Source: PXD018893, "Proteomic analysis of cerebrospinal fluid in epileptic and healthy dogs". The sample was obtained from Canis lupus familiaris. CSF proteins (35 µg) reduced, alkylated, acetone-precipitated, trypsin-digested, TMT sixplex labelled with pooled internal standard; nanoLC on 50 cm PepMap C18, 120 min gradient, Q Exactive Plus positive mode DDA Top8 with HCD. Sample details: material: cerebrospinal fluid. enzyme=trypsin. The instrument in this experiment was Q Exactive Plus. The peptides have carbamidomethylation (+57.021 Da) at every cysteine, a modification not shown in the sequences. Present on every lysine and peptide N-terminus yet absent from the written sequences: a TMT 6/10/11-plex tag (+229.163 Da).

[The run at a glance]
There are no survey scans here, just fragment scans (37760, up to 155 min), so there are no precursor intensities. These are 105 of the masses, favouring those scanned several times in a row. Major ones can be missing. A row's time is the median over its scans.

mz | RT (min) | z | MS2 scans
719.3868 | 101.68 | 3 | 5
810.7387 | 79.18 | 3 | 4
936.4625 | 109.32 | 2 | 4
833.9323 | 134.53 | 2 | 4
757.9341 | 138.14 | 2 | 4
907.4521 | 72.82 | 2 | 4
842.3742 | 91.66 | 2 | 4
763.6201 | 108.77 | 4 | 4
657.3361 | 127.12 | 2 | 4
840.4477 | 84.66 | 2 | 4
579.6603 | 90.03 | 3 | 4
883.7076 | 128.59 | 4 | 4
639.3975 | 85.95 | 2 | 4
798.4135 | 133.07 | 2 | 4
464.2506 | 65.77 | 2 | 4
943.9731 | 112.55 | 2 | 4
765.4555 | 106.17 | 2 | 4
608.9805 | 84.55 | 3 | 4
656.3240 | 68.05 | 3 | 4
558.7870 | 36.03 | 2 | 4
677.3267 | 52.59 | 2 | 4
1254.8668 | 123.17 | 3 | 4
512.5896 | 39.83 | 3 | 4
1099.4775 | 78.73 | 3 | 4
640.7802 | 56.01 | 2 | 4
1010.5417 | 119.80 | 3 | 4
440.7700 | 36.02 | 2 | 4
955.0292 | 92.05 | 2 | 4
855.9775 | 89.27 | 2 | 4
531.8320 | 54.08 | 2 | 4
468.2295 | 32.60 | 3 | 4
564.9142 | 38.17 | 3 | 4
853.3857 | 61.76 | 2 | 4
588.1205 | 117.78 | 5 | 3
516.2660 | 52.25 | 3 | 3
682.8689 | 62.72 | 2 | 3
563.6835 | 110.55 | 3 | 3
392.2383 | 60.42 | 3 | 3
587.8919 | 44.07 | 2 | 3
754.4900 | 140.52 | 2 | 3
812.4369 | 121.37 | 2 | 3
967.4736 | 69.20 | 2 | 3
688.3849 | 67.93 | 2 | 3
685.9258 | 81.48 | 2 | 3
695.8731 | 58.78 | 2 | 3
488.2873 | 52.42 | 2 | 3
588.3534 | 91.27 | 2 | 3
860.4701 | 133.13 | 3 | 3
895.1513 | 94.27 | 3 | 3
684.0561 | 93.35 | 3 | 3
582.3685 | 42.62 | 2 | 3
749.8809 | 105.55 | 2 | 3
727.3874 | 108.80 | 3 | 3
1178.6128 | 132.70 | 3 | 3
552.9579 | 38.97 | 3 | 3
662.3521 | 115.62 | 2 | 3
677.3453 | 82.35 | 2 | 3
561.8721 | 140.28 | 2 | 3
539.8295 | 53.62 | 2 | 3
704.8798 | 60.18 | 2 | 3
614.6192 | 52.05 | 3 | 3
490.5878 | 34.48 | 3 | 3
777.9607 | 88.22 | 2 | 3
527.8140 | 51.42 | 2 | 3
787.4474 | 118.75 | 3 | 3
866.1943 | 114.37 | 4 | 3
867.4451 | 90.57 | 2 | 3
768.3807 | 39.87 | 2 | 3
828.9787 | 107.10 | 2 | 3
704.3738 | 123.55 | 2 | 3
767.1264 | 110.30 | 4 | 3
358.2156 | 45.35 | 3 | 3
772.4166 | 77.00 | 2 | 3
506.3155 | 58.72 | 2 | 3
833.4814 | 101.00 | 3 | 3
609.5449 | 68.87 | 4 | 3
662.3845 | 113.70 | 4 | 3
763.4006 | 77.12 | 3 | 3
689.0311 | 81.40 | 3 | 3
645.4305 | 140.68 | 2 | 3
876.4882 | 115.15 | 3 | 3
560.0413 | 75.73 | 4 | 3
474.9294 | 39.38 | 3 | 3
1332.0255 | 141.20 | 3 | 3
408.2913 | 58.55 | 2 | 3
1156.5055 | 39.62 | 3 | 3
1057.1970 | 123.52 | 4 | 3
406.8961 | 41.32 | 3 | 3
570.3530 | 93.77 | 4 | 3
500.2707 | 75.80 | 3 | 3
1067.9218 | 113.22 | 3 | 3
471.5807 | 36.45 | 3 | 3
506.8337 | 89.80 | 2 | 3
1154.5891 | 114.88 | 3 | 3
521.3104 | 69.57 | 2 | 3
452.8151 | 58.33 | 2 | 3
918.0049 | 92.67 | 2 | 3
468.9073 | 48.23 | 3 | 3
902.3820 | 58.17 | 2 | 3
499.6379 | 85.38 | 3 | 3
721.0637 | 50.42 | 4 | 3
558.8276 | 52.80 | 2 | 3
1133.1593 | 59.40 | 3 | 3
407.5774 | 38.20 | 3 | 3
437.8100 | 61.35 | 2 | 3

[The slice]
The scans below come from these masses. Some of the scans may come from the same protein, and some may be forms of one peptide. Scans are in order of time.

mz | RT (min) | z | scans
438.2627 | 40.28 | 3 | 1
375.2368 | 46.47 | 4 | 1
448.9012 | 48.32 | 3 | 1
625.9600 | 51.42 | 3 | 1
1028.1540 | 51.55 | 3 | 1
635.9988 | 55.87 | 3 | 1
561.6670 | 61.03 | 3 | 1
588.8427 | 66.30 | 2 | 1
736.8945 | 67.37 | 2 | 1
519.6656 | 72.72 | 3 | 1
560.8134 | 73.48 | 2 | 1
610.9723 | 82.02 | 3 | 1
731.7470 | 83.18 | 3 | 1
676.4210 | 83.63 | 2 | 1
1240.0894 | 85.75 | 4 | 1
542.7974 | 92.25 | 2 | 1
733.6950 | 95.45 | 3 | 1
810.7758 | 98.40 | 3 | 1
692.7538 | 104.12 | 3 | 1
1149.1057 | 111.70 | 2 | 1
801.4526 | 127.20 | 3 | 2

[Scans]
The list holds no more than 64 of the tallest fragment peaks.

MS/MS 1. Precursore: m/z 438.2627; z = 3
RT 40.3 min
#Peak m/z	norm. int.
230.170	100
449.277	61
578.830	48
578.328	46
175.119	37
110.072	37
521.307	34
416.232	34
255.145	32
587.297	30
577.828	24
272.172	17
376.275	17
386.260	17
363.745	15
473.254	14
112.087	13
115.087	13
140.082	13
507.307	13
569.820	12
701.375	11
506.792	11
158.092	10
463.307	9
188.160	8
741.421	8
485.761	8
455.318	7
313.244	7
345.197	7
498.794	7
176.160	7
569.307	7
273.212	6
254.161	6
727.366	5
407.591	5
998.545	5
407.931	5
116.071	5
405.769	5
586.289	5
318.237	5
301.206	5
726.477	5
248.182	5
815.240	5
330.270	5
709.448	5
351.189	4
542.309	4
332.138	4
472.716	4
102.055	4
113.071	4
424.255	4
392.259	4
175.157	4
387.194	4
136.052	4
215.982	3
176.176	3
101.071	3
Potential peptides:
1. AN(+0.98)GNPKPR: 0.99
Identified fragments: immonium R-NH3 (112.087) | y1-NH3 (158.092) | y1 (175.119) | whole tag (230.170) | y2-H2O (254.161) | y2-NH3 (255.145) | y2 (272.172) | a1 (273.212) | b1 (301.206) | y4^2 (363.745) | b2 (416.232) | y6^2 (449.277) | b3 (473.254) | y7^2 (506.792) | b6^2 (521.307) | b4 (587.297) | y4-NH3 (709.448) | y4 (726.477)

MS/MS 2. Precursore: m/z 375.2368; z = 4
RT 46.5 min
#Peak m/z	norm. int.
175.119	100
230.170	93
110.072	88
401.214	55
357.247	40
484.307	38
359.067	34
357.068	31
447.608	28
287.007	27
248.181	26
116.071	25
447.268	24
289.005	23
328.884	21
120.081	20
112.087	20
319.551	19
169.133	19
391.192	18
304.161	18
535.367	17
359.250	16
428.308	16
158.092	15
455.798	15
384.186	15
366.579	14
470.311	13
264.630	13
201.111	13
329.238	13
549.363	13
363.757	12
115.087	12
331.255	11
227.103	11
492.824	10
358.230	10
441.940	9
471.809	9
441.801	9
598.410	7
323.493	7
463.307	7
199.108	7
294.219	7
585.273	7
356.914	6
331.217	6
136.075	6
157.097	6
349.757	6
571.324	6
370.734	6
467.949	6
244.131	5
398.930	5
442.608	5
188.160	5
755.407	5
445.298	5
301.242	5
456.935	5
Potential peptides:
1. KRPSGIPER: 0.99
Identified fragments: immonium R-NH3 (112.087) | y1-NH3 (158.092) | y1 (175.119) | y3^2 (201.111) | whole tag (230.170) | b1^2 (294.219) | y2 (304.161) | b5^3 (328.884) | b2-NH3^2 (363.757) | b6^3 (366.579) | parent-H2O^4 (370.734) | y3-NH3 (384.186) | b7^3 (398.930) | y3 (401.214) | b8^3 (441.940) | b4-NH3^2 (455.798) | b5-NH3^2 (484.307) | b5^2 (492.824) | b6^2 (549.363) | y5 (571.324) | y7 (755.407)

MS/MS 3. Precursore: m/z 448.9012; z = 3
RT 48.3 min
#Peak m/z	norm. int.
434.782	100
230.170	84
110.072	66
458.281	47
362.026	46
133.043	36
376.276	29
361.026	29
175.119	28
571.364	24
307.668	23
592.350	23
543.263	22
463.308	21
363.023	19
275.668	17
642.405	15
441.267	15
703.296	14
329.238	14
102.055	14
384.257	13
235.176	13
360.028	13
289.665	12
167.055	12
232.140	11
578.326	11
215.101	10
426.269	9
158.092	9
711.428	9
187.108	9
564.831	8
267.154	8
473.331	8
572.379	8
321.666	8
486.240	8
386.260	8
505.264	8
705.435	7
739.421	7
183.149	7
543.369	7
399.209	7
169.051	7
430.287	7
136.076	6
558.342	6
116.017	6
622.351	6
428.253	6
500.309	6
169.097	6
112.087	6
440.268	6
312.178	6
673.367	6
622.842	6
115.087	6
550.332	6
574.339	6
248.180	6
Potential peptides:
1. VELACGSSHR: 0.99
Identified fragments: immonium E (102.055) | immonium H (110.072) | immonium R-NH3 (112.087) | immonium C(cam) (133.043) | y1-NH3 (158.092) | y1 (175.119) | whole tag (230.170) | y2 (312.178) | b1 (329.238) | y3 (399.209) | a2 (430.287) | b2-H2O (440.268) | b2 (458.281) | y4 (486.240) | y5 (543.263) | a3 (543.369) | b3 (571.364) | b4 (642.405) | y6 (703.296)

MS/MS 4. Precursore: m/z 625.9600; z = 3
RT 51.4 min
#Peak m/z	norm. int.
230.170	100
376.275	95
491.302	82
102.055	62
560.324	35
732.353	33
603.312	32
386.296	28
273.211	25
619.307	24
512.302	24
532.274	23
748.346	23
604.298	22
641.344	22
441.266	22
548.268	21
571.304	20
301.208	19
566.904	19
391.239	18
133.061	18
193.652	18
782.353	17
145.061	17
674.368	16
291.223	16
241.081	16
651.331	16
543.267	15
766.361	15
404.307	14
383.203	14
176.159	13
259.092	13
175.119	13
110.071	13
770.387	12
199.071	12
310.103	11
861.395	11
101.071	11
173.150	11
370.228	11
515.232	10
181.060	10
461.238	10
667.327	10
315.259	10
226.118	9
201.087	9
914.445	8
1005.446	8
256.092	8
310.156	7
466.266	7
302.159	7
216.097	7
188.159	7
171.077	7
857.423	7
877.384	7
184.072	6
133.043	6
Potential peptides: unidentified

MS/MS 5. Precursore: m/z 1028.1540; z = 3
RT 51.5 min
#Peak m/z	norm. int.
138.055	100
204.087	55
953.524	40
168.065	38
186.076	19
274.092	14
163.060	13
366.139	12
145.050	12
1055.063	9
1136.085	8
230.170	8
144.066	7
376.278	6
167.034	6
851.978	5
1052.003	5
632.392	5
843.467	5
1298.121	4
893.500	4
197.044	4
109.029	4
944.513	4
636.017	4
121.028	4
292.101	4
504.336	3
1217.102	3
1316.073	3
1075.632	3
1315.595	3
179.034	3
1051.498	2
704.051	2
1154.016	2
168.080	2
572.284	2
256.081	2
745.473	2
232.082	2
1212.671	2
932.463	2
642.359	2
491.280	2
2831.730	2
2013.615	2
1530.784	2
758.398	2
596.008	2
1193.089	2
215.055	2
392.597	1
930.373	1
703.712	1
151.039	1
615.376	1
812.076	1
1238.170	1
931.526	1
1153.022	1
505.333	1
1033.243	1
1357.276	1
Potential peptides:
1. FNHTQTIQQK plus an N-glycan near 1378 Da; its composition is open, taking the precursor as the M+1 isotope peak: 0.90
Identified fragments: HexNAc fragment (138.055) | HexNAc fragment (144.066) | HexNAc-2H2O (168.065) | HexNAc-H2O (186.076) | HexNAc (204.087) | whole tag (230.170) | HexHexNAc (366.139) | y1 (376.278) | b2 (491.280) | y2 (504.336) | y3-NH3 (615.376) | y3 (632.392) | Y1^3 (636.017) | Y2^3 (703.712) | Y2^3+i (704.051) | y4 (745.473) | Y0^2 (851.978) | Y1^2 (953.524) | Y2^2 (1055.063) | y7 (1075.632) | Y3^2 (1136.085) | y8 (1212.671) | Y4^2 (1217.102) | Y5^2 (1298.121)

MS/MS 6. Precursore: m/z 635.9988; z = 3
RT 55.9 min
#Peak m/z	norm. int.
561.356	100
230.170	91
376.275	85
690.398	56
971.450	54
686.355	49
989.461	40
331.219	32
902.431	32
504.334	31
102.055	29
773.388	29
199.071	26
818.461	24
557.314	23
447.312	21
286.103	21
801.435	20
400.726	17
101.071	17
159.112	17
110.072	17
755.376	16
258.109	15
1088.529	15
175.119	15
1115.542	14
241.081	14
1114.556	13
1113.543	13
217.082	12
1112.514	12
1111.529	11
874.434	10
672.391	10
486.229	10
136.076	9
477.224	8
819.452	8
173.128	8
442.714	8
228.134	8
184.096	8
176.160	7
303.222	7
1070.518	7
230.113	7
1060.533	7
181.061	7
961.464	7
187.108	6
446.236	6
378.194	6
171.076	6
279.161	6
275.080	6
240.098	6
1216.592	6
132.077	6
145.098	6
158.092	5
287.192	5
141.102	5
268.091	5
Potential peptides:
1. TPEESESVQEGGAK: 0.99
Identified fragments: immonium Q (101.071) | immonium E (102.055) | internal SV-CO (159.112) | internal SV (187.108) | internal ES-H2O (199.071) | internal ES (217.082) | internal VQ (228.134) | internal QE-CO (230.113) | whole tag (230.170) | internal QE-H2O (240.098) | internal QE (258.109) | a1 (303.222) | b1 (331.219) | y1 (376.275) | y6-H2O^2 (400.726) | y2 (447.312) | y3 (504.334) | b3 (557.314) | y4 (561.356) | y5-H2O (672.391) | b4 (686.355) | y5 (690.398) | b5-H2O (755.376) | b5 (773.388) | y6-NH3 (801.435) | y6 (818.461) | a6 (874.434) | b6 (902.431) | a7 (961.464) | b7-H2O (971.450) | b7 (989.461) | a8 (1060.533) | b8-H2O (1070.518) | b8 (1088.529) | b9 (1216.592)

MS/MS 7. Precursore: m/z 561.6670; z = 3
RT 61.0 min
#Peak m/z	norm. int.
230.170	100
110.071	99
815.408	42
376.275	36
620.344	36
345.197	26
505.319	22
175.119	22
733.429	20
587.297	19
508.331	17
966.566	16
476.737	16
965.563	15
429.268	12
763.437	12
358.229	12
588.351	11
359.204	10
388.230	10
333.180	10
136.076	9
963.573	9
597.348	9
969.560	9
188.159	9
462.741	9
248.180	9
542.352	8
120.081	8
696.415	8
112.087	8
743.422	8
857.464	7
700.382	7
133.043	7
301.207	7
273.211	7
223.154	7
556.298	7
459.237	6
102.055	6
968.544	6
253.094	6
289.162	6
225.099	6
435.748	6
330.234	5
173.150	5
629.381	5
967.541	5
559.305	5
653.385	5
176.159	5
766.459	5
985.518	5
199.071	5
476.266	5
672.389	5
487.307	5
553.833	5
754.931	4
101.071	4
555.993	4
Potential peptides:
1. GAAISNNIVVRPSR: 0.90
Identified fragments: immonium R-NH3 (112.087) | y1 (175.119) | whole tag (230.170) | a2 (330.234) | b2 (358.229) | y3 (359.204) | b3 (429.268) | b4 (542.352) | parent-NH3^3 (555.993) | y5-NH3 (597.348) | b5 (629.381) | y6-NH3 (696.415) | b6 (743.422) | b13^2 (754.931) | b7 (857.464)

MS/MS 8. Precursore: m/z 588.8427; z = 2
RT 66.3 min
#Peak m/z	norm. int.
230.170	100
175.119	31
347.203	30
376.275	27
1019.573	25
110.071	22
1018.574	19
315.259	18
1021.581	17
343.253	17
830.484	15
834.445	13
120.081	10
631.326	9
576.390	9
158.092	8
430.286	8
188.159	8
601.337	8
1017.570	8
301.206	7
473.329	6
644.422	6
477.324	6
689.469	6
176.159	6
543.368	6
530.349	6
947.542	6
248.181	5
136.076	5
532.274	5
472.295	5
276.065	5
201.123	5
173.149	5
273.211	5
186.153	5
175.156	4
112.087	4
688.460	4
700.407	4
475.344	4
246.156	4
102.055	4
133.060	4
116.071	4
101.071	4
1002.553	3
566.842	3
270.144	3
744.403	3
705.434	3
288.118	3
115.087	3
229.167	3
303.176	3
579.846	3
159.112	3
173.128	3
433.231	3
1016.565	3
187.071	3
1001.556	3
Potential peptides:
1. LSWMALAR: 0.45
2. other: 0.55
Identified fragments: immonium R-NH3 (112.087) | y1-NH3 (158.092) | y1 (175.119) | whole tag (230.170) | y2 (246.156) | a1 (315.259) | b1 (343.253) | b2 (430.286) | b7 (1002.553)

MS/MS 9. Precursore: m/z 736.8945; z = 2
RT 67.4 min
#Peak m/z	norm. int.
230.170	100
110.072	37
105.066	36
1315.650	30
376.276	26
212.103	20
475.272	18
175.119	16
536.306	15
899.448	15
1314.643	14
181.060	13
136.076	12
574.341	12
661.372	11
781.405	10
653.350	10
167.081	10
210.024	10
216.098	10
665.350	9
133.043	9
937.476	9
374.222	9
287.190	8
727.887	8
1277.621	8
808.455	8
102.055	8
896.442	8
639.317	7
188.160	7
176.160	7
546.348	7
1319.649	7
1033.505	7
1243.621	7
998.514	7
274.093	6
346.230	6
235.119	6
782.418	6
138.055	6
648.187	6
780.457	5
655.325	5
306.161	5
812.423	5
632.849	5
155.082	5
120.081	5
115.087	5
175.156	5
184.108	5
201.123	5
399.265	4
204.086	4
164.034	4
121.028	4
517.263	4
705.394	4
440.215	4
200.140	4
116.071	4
Potential peptides:
1. GSTVSFECK: 0.99
Identified fragments: immonium E (102.055) | immonium F (120.081) | immonium C(cam) (133.043) | whole tag (230.170) | b1 (287.190) | a2 (346.230) | b2 (374.222) | y1 (376.276) | b3 (475.272) | y2 (536.306) | a4 (546.348) | b4 (574.341) | b5 (661.372) | y3 (665.350) | parent-H2O^2 (727.887) | b6 (808.455) | y4 (812.423) | y5 (899.448) | b7 (937.476) | y6 (998.514)

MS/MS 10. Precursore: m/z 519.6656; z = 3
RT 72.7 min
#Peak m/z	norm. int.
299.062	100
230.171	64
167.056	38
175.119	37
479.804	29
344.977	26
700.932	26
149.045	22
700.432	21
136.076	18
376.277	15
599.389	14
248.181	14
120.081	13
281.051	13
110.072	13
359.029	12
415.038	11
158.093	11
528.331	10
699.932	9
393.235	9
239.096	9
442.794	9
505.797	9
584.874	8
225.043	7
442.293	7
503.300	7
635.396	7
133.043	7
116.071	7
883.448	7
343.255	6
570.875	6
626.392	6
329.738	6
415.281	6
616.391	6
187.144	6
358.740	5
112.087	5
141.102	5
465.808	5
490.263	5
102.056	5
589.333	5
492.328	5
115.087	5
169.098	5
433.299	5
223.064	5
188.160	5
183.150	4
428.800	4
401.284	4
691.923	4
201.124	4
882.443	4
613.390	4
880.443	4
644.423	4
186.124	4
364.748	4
Potential peptides:
1. EKLEPITLR: 0.99
Identified fragments: immonium E (102.056) | immonium R-NH3 (112.087) | y1-NH3 (158.093) | y1 (175.119) | y3-H2O^2 (186.124) | whole tag (230.171) | b2^2 (358.740) | b3^2 (415.281) | b4^2 (479.804) | b5^2 (528.331) | b6^2 (584.874) | y5 (599.389) | b7-H2O^2 (626.392) | b7^2 (635.396)

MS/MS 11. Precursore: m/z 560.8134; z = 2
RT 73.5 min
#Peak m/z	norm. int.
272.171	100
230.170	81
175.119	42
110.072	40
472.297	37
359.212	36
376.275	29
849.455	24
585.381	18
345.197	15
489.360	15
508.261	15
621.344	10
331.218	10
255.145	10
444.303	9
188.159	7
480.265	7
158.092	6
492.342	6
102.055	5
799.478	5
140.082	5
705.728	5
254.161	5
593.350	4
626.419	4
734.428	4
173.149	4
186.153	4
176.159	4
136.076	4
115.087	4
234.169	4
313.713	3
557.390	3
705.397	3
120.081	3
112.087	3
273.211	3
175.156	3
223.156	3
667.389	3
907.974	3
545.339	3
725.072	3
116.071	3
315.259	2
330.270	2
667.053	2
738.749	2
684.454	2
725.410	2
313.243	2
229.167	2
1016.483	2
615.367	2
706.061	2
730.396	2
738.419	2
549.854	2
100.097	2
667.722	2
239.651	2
Potential peptides:
1. DYIIDPR: 0.75
2. other: 0.25
Identified fragments: immonium R-NH3 (112.087) | immonium Y (136.076) | y1-NH3 (158.092) | y1 (175.119) | whole tag (230.170) | y2-H2O (254.161) | y2-NH3 (255.145) | y2 (272.171) | b1 (345.197) | a2 (480.265) | b2 (508.261) | a3 (593.350) | b3 (621.344) | b4 (734.428) | b5 (849.455)

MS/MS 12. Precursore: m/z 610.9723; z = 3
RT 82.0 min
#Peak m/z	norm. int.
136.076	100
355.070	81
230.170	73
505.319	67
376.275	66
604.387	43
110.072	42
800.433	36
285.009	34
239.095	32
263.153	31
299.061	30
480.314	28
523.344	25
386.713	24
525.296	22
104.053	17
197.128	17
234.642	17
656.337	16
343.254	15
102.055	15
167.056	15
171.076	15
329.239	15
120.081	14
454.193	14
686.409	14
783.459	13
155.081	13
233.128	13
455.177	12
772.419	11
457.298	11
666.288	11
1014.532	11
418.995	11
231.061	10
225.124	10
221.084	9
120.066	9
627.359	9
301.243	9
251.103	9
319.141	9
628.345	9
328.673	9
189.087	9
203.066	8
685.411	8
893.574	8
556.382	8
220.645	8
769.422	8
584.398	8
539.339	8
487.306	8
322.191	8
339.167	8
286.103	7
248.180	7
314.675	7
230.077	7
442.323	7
Potential peptides: no peptide assigned

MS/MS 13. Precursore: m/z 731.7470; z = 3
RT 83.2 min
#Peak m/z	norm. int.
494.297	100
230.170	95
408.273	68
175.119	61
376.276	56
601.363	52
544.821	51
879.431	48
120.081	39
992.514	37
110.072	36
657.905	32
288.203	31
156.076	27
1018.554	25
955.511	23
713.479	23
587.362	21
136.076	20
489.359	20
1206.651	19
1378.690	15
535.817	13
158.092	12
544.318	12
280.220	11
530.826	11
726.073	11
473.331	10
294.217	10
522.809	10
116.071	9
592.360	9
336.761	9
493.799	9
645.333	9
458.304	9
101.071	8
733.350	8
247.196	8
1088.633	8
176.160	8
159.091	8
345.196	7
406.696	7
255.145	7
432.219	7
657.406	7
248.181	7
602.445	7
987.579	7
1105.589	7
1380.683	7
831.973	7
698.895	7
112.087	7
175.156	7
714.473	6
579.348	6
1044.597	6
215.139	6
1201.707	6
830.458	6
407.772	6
Potential peptides:
1. KIDGDTIIFSNVQER: 0.99
Identified fragments: immonium Q (101.071) | immonium R-NH3 (112.087) | immonium F (120.081) | y1-NH3 (158.092) | y1 (175.119) | internal TI (215.139) | whole tag (230.170) | b1^2 (294.217) | b3^2 (408.273) | y3 (432.219) | b5^2 (494.297) | b6-H2O^2 (535.817) | b6^2 (544.821) | b7-H2O^2 (592.360) | b7^2 (601.363) | y5 (645.333) | b8^2 (657.905) | parent-NH3^3 (726.073) | b11^2 (831.973) | y7 (879.431) | b5 (987.579) | y8 (992.514) | b6 (1088.633) | y9 (1105.589) | b7 (1201.707) | y10 (1206.651) | y12 (1378.690)

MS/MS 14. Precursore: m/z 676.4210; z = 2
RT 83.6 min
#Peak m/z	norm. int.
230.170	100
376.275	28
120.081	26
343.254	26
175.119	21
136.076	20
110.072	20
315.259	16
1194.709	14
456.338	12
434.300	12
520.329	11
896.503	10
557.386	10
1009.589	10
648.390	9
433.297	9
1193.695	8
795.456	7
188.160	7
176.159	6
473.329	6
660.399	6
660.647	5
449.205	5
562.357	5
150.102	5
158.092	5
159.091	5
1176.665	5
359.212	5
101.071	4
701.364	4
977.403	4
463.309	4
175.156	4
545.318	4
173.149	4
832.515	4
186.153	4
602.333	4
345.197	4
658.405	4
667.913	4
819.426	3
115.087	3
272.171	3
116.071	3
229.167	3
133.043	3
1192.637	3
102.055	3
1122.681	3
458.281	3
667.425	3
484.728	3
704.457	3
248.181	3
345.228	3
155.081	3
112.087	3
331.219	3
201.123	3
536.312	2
Potential peptides:
1. ILTFQGSK: 0.99
Identified fragments: immonium Q (101.071) | immonium F (120.081) | whole tag (230.170) | a1 (315.259) | b1 (343.254) | y1 (376.275) | b2 (456.338) | y2 (463.309) | y3 (520.329) | b3 (557.386) | y4 (648.390) | parent-NH3^2 (667.913) | b4 (704.457) | y5 (795.456) | b5 (832.515) | y6 (896.503) | y7 (1009.589)

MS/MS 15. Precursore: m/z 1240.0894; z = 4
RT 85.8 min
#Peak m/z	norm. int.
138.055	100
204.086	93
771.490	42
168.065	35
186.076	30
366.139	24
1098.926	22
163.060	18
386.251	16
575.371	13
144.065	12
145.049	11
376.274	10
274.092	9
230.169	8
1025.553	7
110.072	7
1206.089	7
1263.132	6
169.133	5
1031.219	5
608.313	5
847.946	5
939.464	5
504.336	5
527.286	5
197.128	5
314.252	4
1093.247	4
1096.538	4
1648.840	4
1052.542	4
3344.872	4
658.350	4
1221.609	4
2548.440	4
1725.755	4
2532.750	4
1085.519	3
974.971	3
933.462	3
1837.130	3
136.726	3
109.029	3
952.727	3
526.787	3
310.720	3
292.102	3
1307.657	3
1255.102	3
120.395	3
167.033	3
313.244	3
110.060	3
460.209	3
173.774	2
Potential peptides:
1. GSALHEDIYVLHENGTLEIPVAQK with an N-glycan of about 1865 Da, composition not settled, taking the precursor as the M+1 isotope peak: 0.90
Identified fragments: immonium H (110.072) | HexNAc fragment (138.055) | HexNAc fragment (144.065) | HexNAc-2H2O (168.065) | internal PV-CO (169.133) | HexNAc-H2O (186.076) | internal PV (197.128) | HexNAc (204.086) | whole tag (230.169) | HexHexNAc (366.139) | y1 (376.274) | y5^2 (386.251) | y2 (504.336) | b8^2 (526.787) | y3 (575.371) | b9^2 (608.313) | y5 (771.490) | b7 (939.464) | b16-NH3^2 (974.971) | Y0^3 (1031.219) | b8 (1052.542) | Y1^3 (1098.926)

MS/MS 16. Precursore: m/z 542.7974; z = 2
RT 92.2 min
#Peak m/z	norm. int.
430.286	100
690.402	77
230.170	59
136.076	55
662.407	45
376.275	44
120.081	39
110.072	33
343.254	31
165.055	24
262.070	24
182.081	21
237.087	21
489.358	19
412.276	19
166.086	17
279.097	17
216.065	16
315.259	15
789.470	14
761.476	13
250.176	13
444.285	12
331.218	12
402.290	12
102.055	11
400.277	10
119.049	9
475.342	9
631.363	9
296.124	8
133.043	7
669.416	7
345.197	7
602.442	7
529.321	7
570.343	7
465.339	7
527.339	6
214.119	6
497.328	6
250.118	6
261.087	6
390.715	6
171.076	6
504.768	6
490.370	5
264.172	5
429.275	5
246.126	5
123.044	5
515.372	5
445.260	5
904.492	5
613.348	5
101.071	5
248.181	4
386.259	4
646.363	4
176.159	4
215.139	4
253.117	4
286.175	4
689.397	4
Potential peptides:
1. LSPYVNY: 0.99
Identified fragments: immonium Y (136.076) | y1 (182.081) | whole tag (230.170) | y2-NH3 (279.097) | y2 (296.124) | a1 (315.259) | b1 (343.254) | a2 (402.290) | b2-H2O (412.276) | b2 (430.286) | b3 (527.339) | a4 (662.407) | b4 (690.402) | a5 (761.476) | b5 (789.470)

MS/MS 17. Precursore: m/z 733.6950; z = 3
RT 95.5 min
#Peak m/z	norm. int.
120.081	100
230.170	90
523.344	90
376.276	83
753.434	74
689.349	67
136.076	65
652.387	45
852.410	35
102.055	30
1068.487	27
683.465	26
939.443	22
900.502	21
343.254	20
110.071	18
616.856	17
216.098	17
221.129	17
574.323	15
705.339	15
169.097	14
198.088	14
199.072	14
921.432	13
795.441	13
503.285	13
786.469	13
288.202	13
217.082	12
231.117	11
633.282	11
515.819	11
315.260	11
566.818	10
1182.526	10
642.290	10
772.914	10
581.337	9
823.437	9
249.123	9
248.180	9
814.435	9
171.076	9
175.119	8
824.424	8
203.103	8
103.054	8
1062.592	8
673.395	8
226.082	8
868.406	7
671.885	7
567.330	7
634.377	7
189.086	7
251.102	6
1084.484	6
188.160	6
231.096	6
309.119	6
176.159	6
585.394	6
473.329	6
Potential peptides:
1. LCADYSENTFTEYK: 0.99
Identified fragments: immonium E (102.055) | immonium F (120.081) | immonium Y (136.076) | whole tag (230.170) | a1 (315.260) | b1 (343.254) | y1 (376.276) | b2 (503.285) | b3 (574.323) | b4 (689.349) | b5 (852.410) | b6-H2O (921.432) | b6 (939.443) | b7 (1068.487) | b8 (1182.526)

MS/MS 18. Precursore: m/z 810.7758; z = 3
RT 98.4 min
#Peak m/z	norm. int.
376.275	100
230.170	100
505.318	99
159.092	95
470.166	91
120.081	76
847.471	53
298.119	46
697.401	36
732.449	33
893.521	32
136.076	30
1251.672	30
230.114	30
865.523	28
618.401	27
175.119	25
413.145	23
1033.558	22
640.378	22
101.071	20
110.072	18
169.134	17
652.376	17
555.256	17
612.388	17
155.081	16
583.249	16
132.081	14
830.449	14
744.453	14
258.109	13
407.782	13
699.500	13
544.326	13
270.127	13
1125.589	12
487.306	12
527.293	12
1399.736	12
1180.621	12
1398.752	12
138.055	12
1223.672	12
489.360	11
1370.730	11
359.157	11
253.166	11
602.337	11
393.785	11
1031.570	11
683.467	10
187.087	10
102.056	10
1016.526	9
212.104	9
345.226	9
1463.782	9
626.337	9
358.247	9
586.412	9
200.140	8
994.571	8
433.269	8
Potential peptides:
1. SVQLSWTPGDDNNSPIIK via the M+1 peak: 0.65
2. other: 0.35
Identified fragments: immonium Q (101.071) | immonium W (159.092) | whole tag (230.170) | y1 (376.275) | y2 (489.360) | b3-NH3 (527.293) | b3 (544.326) | b4-NH3 (640.378) | y4 (699.500) | b5 (744.453) | b7 (1031.570) | y11 (1398.752)

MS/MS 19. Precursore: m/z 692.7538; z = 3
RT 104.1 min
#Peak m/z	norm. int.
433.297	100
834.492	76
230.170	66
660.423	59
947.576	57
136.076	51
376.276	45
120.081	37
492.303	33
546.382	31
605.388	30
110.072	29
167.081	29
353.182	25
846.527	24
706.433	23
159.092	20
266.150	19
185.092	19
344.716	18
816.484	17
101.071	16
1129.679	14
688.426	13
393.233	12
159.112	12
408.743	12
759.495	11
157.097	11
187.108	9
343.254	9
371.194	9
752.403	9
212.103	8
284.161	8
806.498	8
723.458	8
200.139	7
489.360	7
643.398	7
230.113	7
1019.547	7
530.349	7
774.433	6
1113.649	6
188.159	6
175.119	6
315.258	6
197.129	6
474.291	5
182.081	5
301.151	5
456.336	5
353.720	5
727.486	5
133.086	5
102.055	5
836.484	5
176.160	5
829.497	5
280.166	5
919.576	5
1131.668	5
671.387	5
Potential peptides:
1. YVLTQLPSVSVNLGK: 0.99
Identified fragments: immonium Q (101.071) | immonium Y (136.076) | internal PS-CO (157.097) | internal SV-CO (159.112) | internal PS-H2O (167.081) | internal PS (185.092) | internal SV (187.108) | internal TQ-H2O (212.103) | internal TQ (230.113) | whole tag (230.170) | internal PSV-H2O (266.150) | internal PSV (284.161) | internal SVN (301.151) | internal PSVS (371.194) | y1 (376.276) | b1 (393.233) | y2 (433.297) | b2-H2O (474.291) | b2 (492.303) | y3 (546.382) | b3 (605.388) | y4-NH3 (643.398) | y4 (660.423) | b4-H2O (688.426) | b4 (706.433) | y5 (759.495) | a5 (806.498) | b5-H2O (816.484) | y6-NH3 (829.497) | b5 (834.492) | y6 (846.527) | a6 (919.576) | b6 (947.576) | b8-H2O (1113.649) | y9 (1129.679) | b8 (1131.668)

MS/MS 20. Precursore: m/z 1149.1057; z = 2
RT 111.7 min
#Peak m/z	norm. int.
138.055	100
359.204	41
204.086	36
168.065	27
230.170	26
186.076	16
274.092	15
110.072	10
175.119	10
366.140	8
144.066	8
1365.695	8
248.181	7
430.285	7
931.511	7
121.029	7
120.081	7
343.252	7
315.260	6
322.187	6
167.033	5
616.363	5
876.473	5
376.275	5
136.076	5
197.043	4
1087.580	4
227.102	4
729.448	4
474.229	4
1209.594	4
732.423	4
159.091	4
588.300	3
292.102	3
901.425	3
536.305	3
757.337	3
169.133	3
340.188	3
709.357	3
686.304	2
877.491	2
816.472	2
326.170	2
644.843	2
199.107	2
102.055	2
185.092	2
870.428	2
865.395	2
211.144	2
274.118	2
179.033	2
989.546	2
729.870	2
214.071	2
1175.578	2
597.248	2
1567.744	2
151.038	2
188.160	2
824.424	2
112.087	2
Potential peptides:
1. ISWLSN(+0.98)GVPIEIAPDDPSR via the M+1 peak: 0.90
Identified fragments: immonium E (102.055) | immonium R-NH3 (112.087) | immonium W (159.091) | y1 (175.119) | whole tag (230.170) | a1 (315.260) | internal PIE (340.188) | b1 (343.252) | y3 (359.204) | b2 (430.285) | y4 (474.229) | b3 (616.363) | y6 (686.304) | b4 (729.448) | y7 (757.337) | b5 (816.472) | y8 (870.428) | b6 (931.511) | b8 (1087.580) | y11 (1209.594) | y13 (1365.695) | y15 (1567.744)

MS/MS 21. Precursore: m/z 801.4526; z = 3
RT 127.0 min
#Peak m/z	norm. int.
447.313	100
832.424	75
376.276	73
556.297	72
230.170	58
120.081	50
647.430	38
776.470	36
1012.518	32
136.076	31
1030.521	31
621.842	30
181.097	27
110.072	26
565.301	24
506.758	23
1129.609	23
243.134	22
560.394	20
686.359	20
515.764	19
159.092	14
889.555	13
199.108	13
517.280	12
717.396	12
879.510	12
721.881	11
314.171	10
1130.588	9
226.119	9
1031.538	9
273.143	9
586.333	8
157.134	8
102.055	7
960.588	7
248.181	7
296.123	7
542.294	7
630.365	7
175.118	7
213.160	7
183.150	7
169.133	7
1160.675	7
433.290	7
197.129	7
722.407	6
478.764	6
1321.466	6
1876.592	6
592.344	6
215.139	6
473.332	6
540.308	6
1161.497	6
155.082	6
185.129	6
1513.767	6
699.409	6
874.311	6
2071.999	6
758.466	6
Potential peptides:
1. ATDLSDPTVLEAALESLAK: 0.99
Identified fragments: immonium E (102.055) | internal AL-CO (157.134) | internal PT-H2O (181.097) | internal AL (185.129) | internal PT (199.108) | internal VL (213.160) | internal LE-CO (215.139) | whole tag (230.170) | internal LE (243.134) | internal LEA (314.171) | y1 (376.276) | y2 (447.313) | b3 (517.280) | y3 (560.394) | b4 (630.365) | y4 (647.430) | b5 (717.396) | y5-H2O (758.466) | y5 (776.470) | b6 (832.424) | y6 (889.555) | y7 (960.588) | b8-H2O (1012.518) | b8 (1030.521) | b9 (1129.609) | y9 (1160.675)

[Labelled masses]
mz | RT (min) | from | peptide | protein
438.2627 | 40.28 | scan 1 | AN(+0.98)GNPKPR | NRCAM
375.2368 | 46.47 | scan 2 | KRPSGIPER | Ig-like domain-containing protein (A0A8C0NTD1)
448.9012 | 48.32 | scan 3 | VELACGSSHR | GNPTG
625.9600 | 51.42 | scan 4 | unassigned | -
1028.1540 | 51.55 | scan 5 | FNHTQTIQQK with an N-glycan of about 1378 Da, composition not settled, taking the precursor as the M+1 isotope peak | NRCAM
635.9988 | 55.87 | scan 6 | TPEESESVQEGGAK | GNPTG
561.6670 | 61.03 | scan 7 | GAAISNNIVVRPSR | NRCAM
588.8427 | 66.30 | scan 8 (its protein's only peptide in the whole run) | LSWMALAR (only a guess) | Uncharacterized protein (A0A8C0QL21), if the peptide is right (rests on one peptide)
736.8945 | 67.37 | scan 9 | GSTVSFECK | NRCAM
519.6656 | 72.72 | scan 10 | EKLEPITLR | NRCAM
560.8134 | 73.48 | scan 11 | DYIIDPR (uncertain) | NRCAM, if the peptide is right
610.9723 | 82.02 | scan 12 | unassigned | -
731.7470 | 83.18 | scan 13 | KIDGDTIIFSNVQER | NRCAM
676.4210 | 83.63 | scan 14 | ILTFQGSK | NRCAM
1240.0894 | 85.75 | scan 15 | GSALHEDIYVLHENGTLEIPVAQK carrying about 1865 Da of N-glycan of unsettled composition, taking the precursor as the M+1 isotope peak | NRCAM
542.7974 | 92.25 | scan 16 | LSPYVNY | NRCAM
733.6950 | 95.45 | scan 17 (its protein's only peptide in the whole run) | LCADYSENTFTEYK | GC of Bos taurus, a contaminant (rests on one peptide)
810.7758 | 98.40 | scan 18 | SVQLSWTPGDDNNSPIIK via the M+1 peak (uncertain) | NRCAM, if the peptide is right
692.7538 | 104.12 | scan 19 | YVLTQLPSVSVNLGK | Ig-like domain-containing protein (A0A8C0NTD1)
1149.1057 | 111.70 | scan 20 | ISWLSN(+0.98)GVPIEIAPDDPSR via the M+1 peak | NRCAM
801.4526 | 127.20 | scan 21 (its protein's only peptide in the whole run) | ATDLSDPTVLEAALESLAK | FETUB (rests on one peptide)

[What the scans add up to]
- Scans 1, 5, 7, 9, 10, 13, 14, 15, 16 and 20: 10 peptides of Neuronal cell adhesion molecule (NRCAM, A0A8C0PIQ8). These scans cover residues 130-143, 150-158, 222-231, 384-425, 494-517, 560-568, 711-717 and 903-910 of its 1294 residues. Scans 11 and 18 may belong here too.
- Scans 2 and 19: 2 peptides of Ig-like domain-containing protein (A0A8C0NTD1). These scans cover residues 25-39 and 75-83 of its 159 residues.
- Scans 3 and 6: 2 peptides of N-acetylglucosamine-1-phosphotransferase subunit gamma (GNPTG, A0A8C0NK09). These scans cover residues 150-159 and 233-246 of its 306 residues.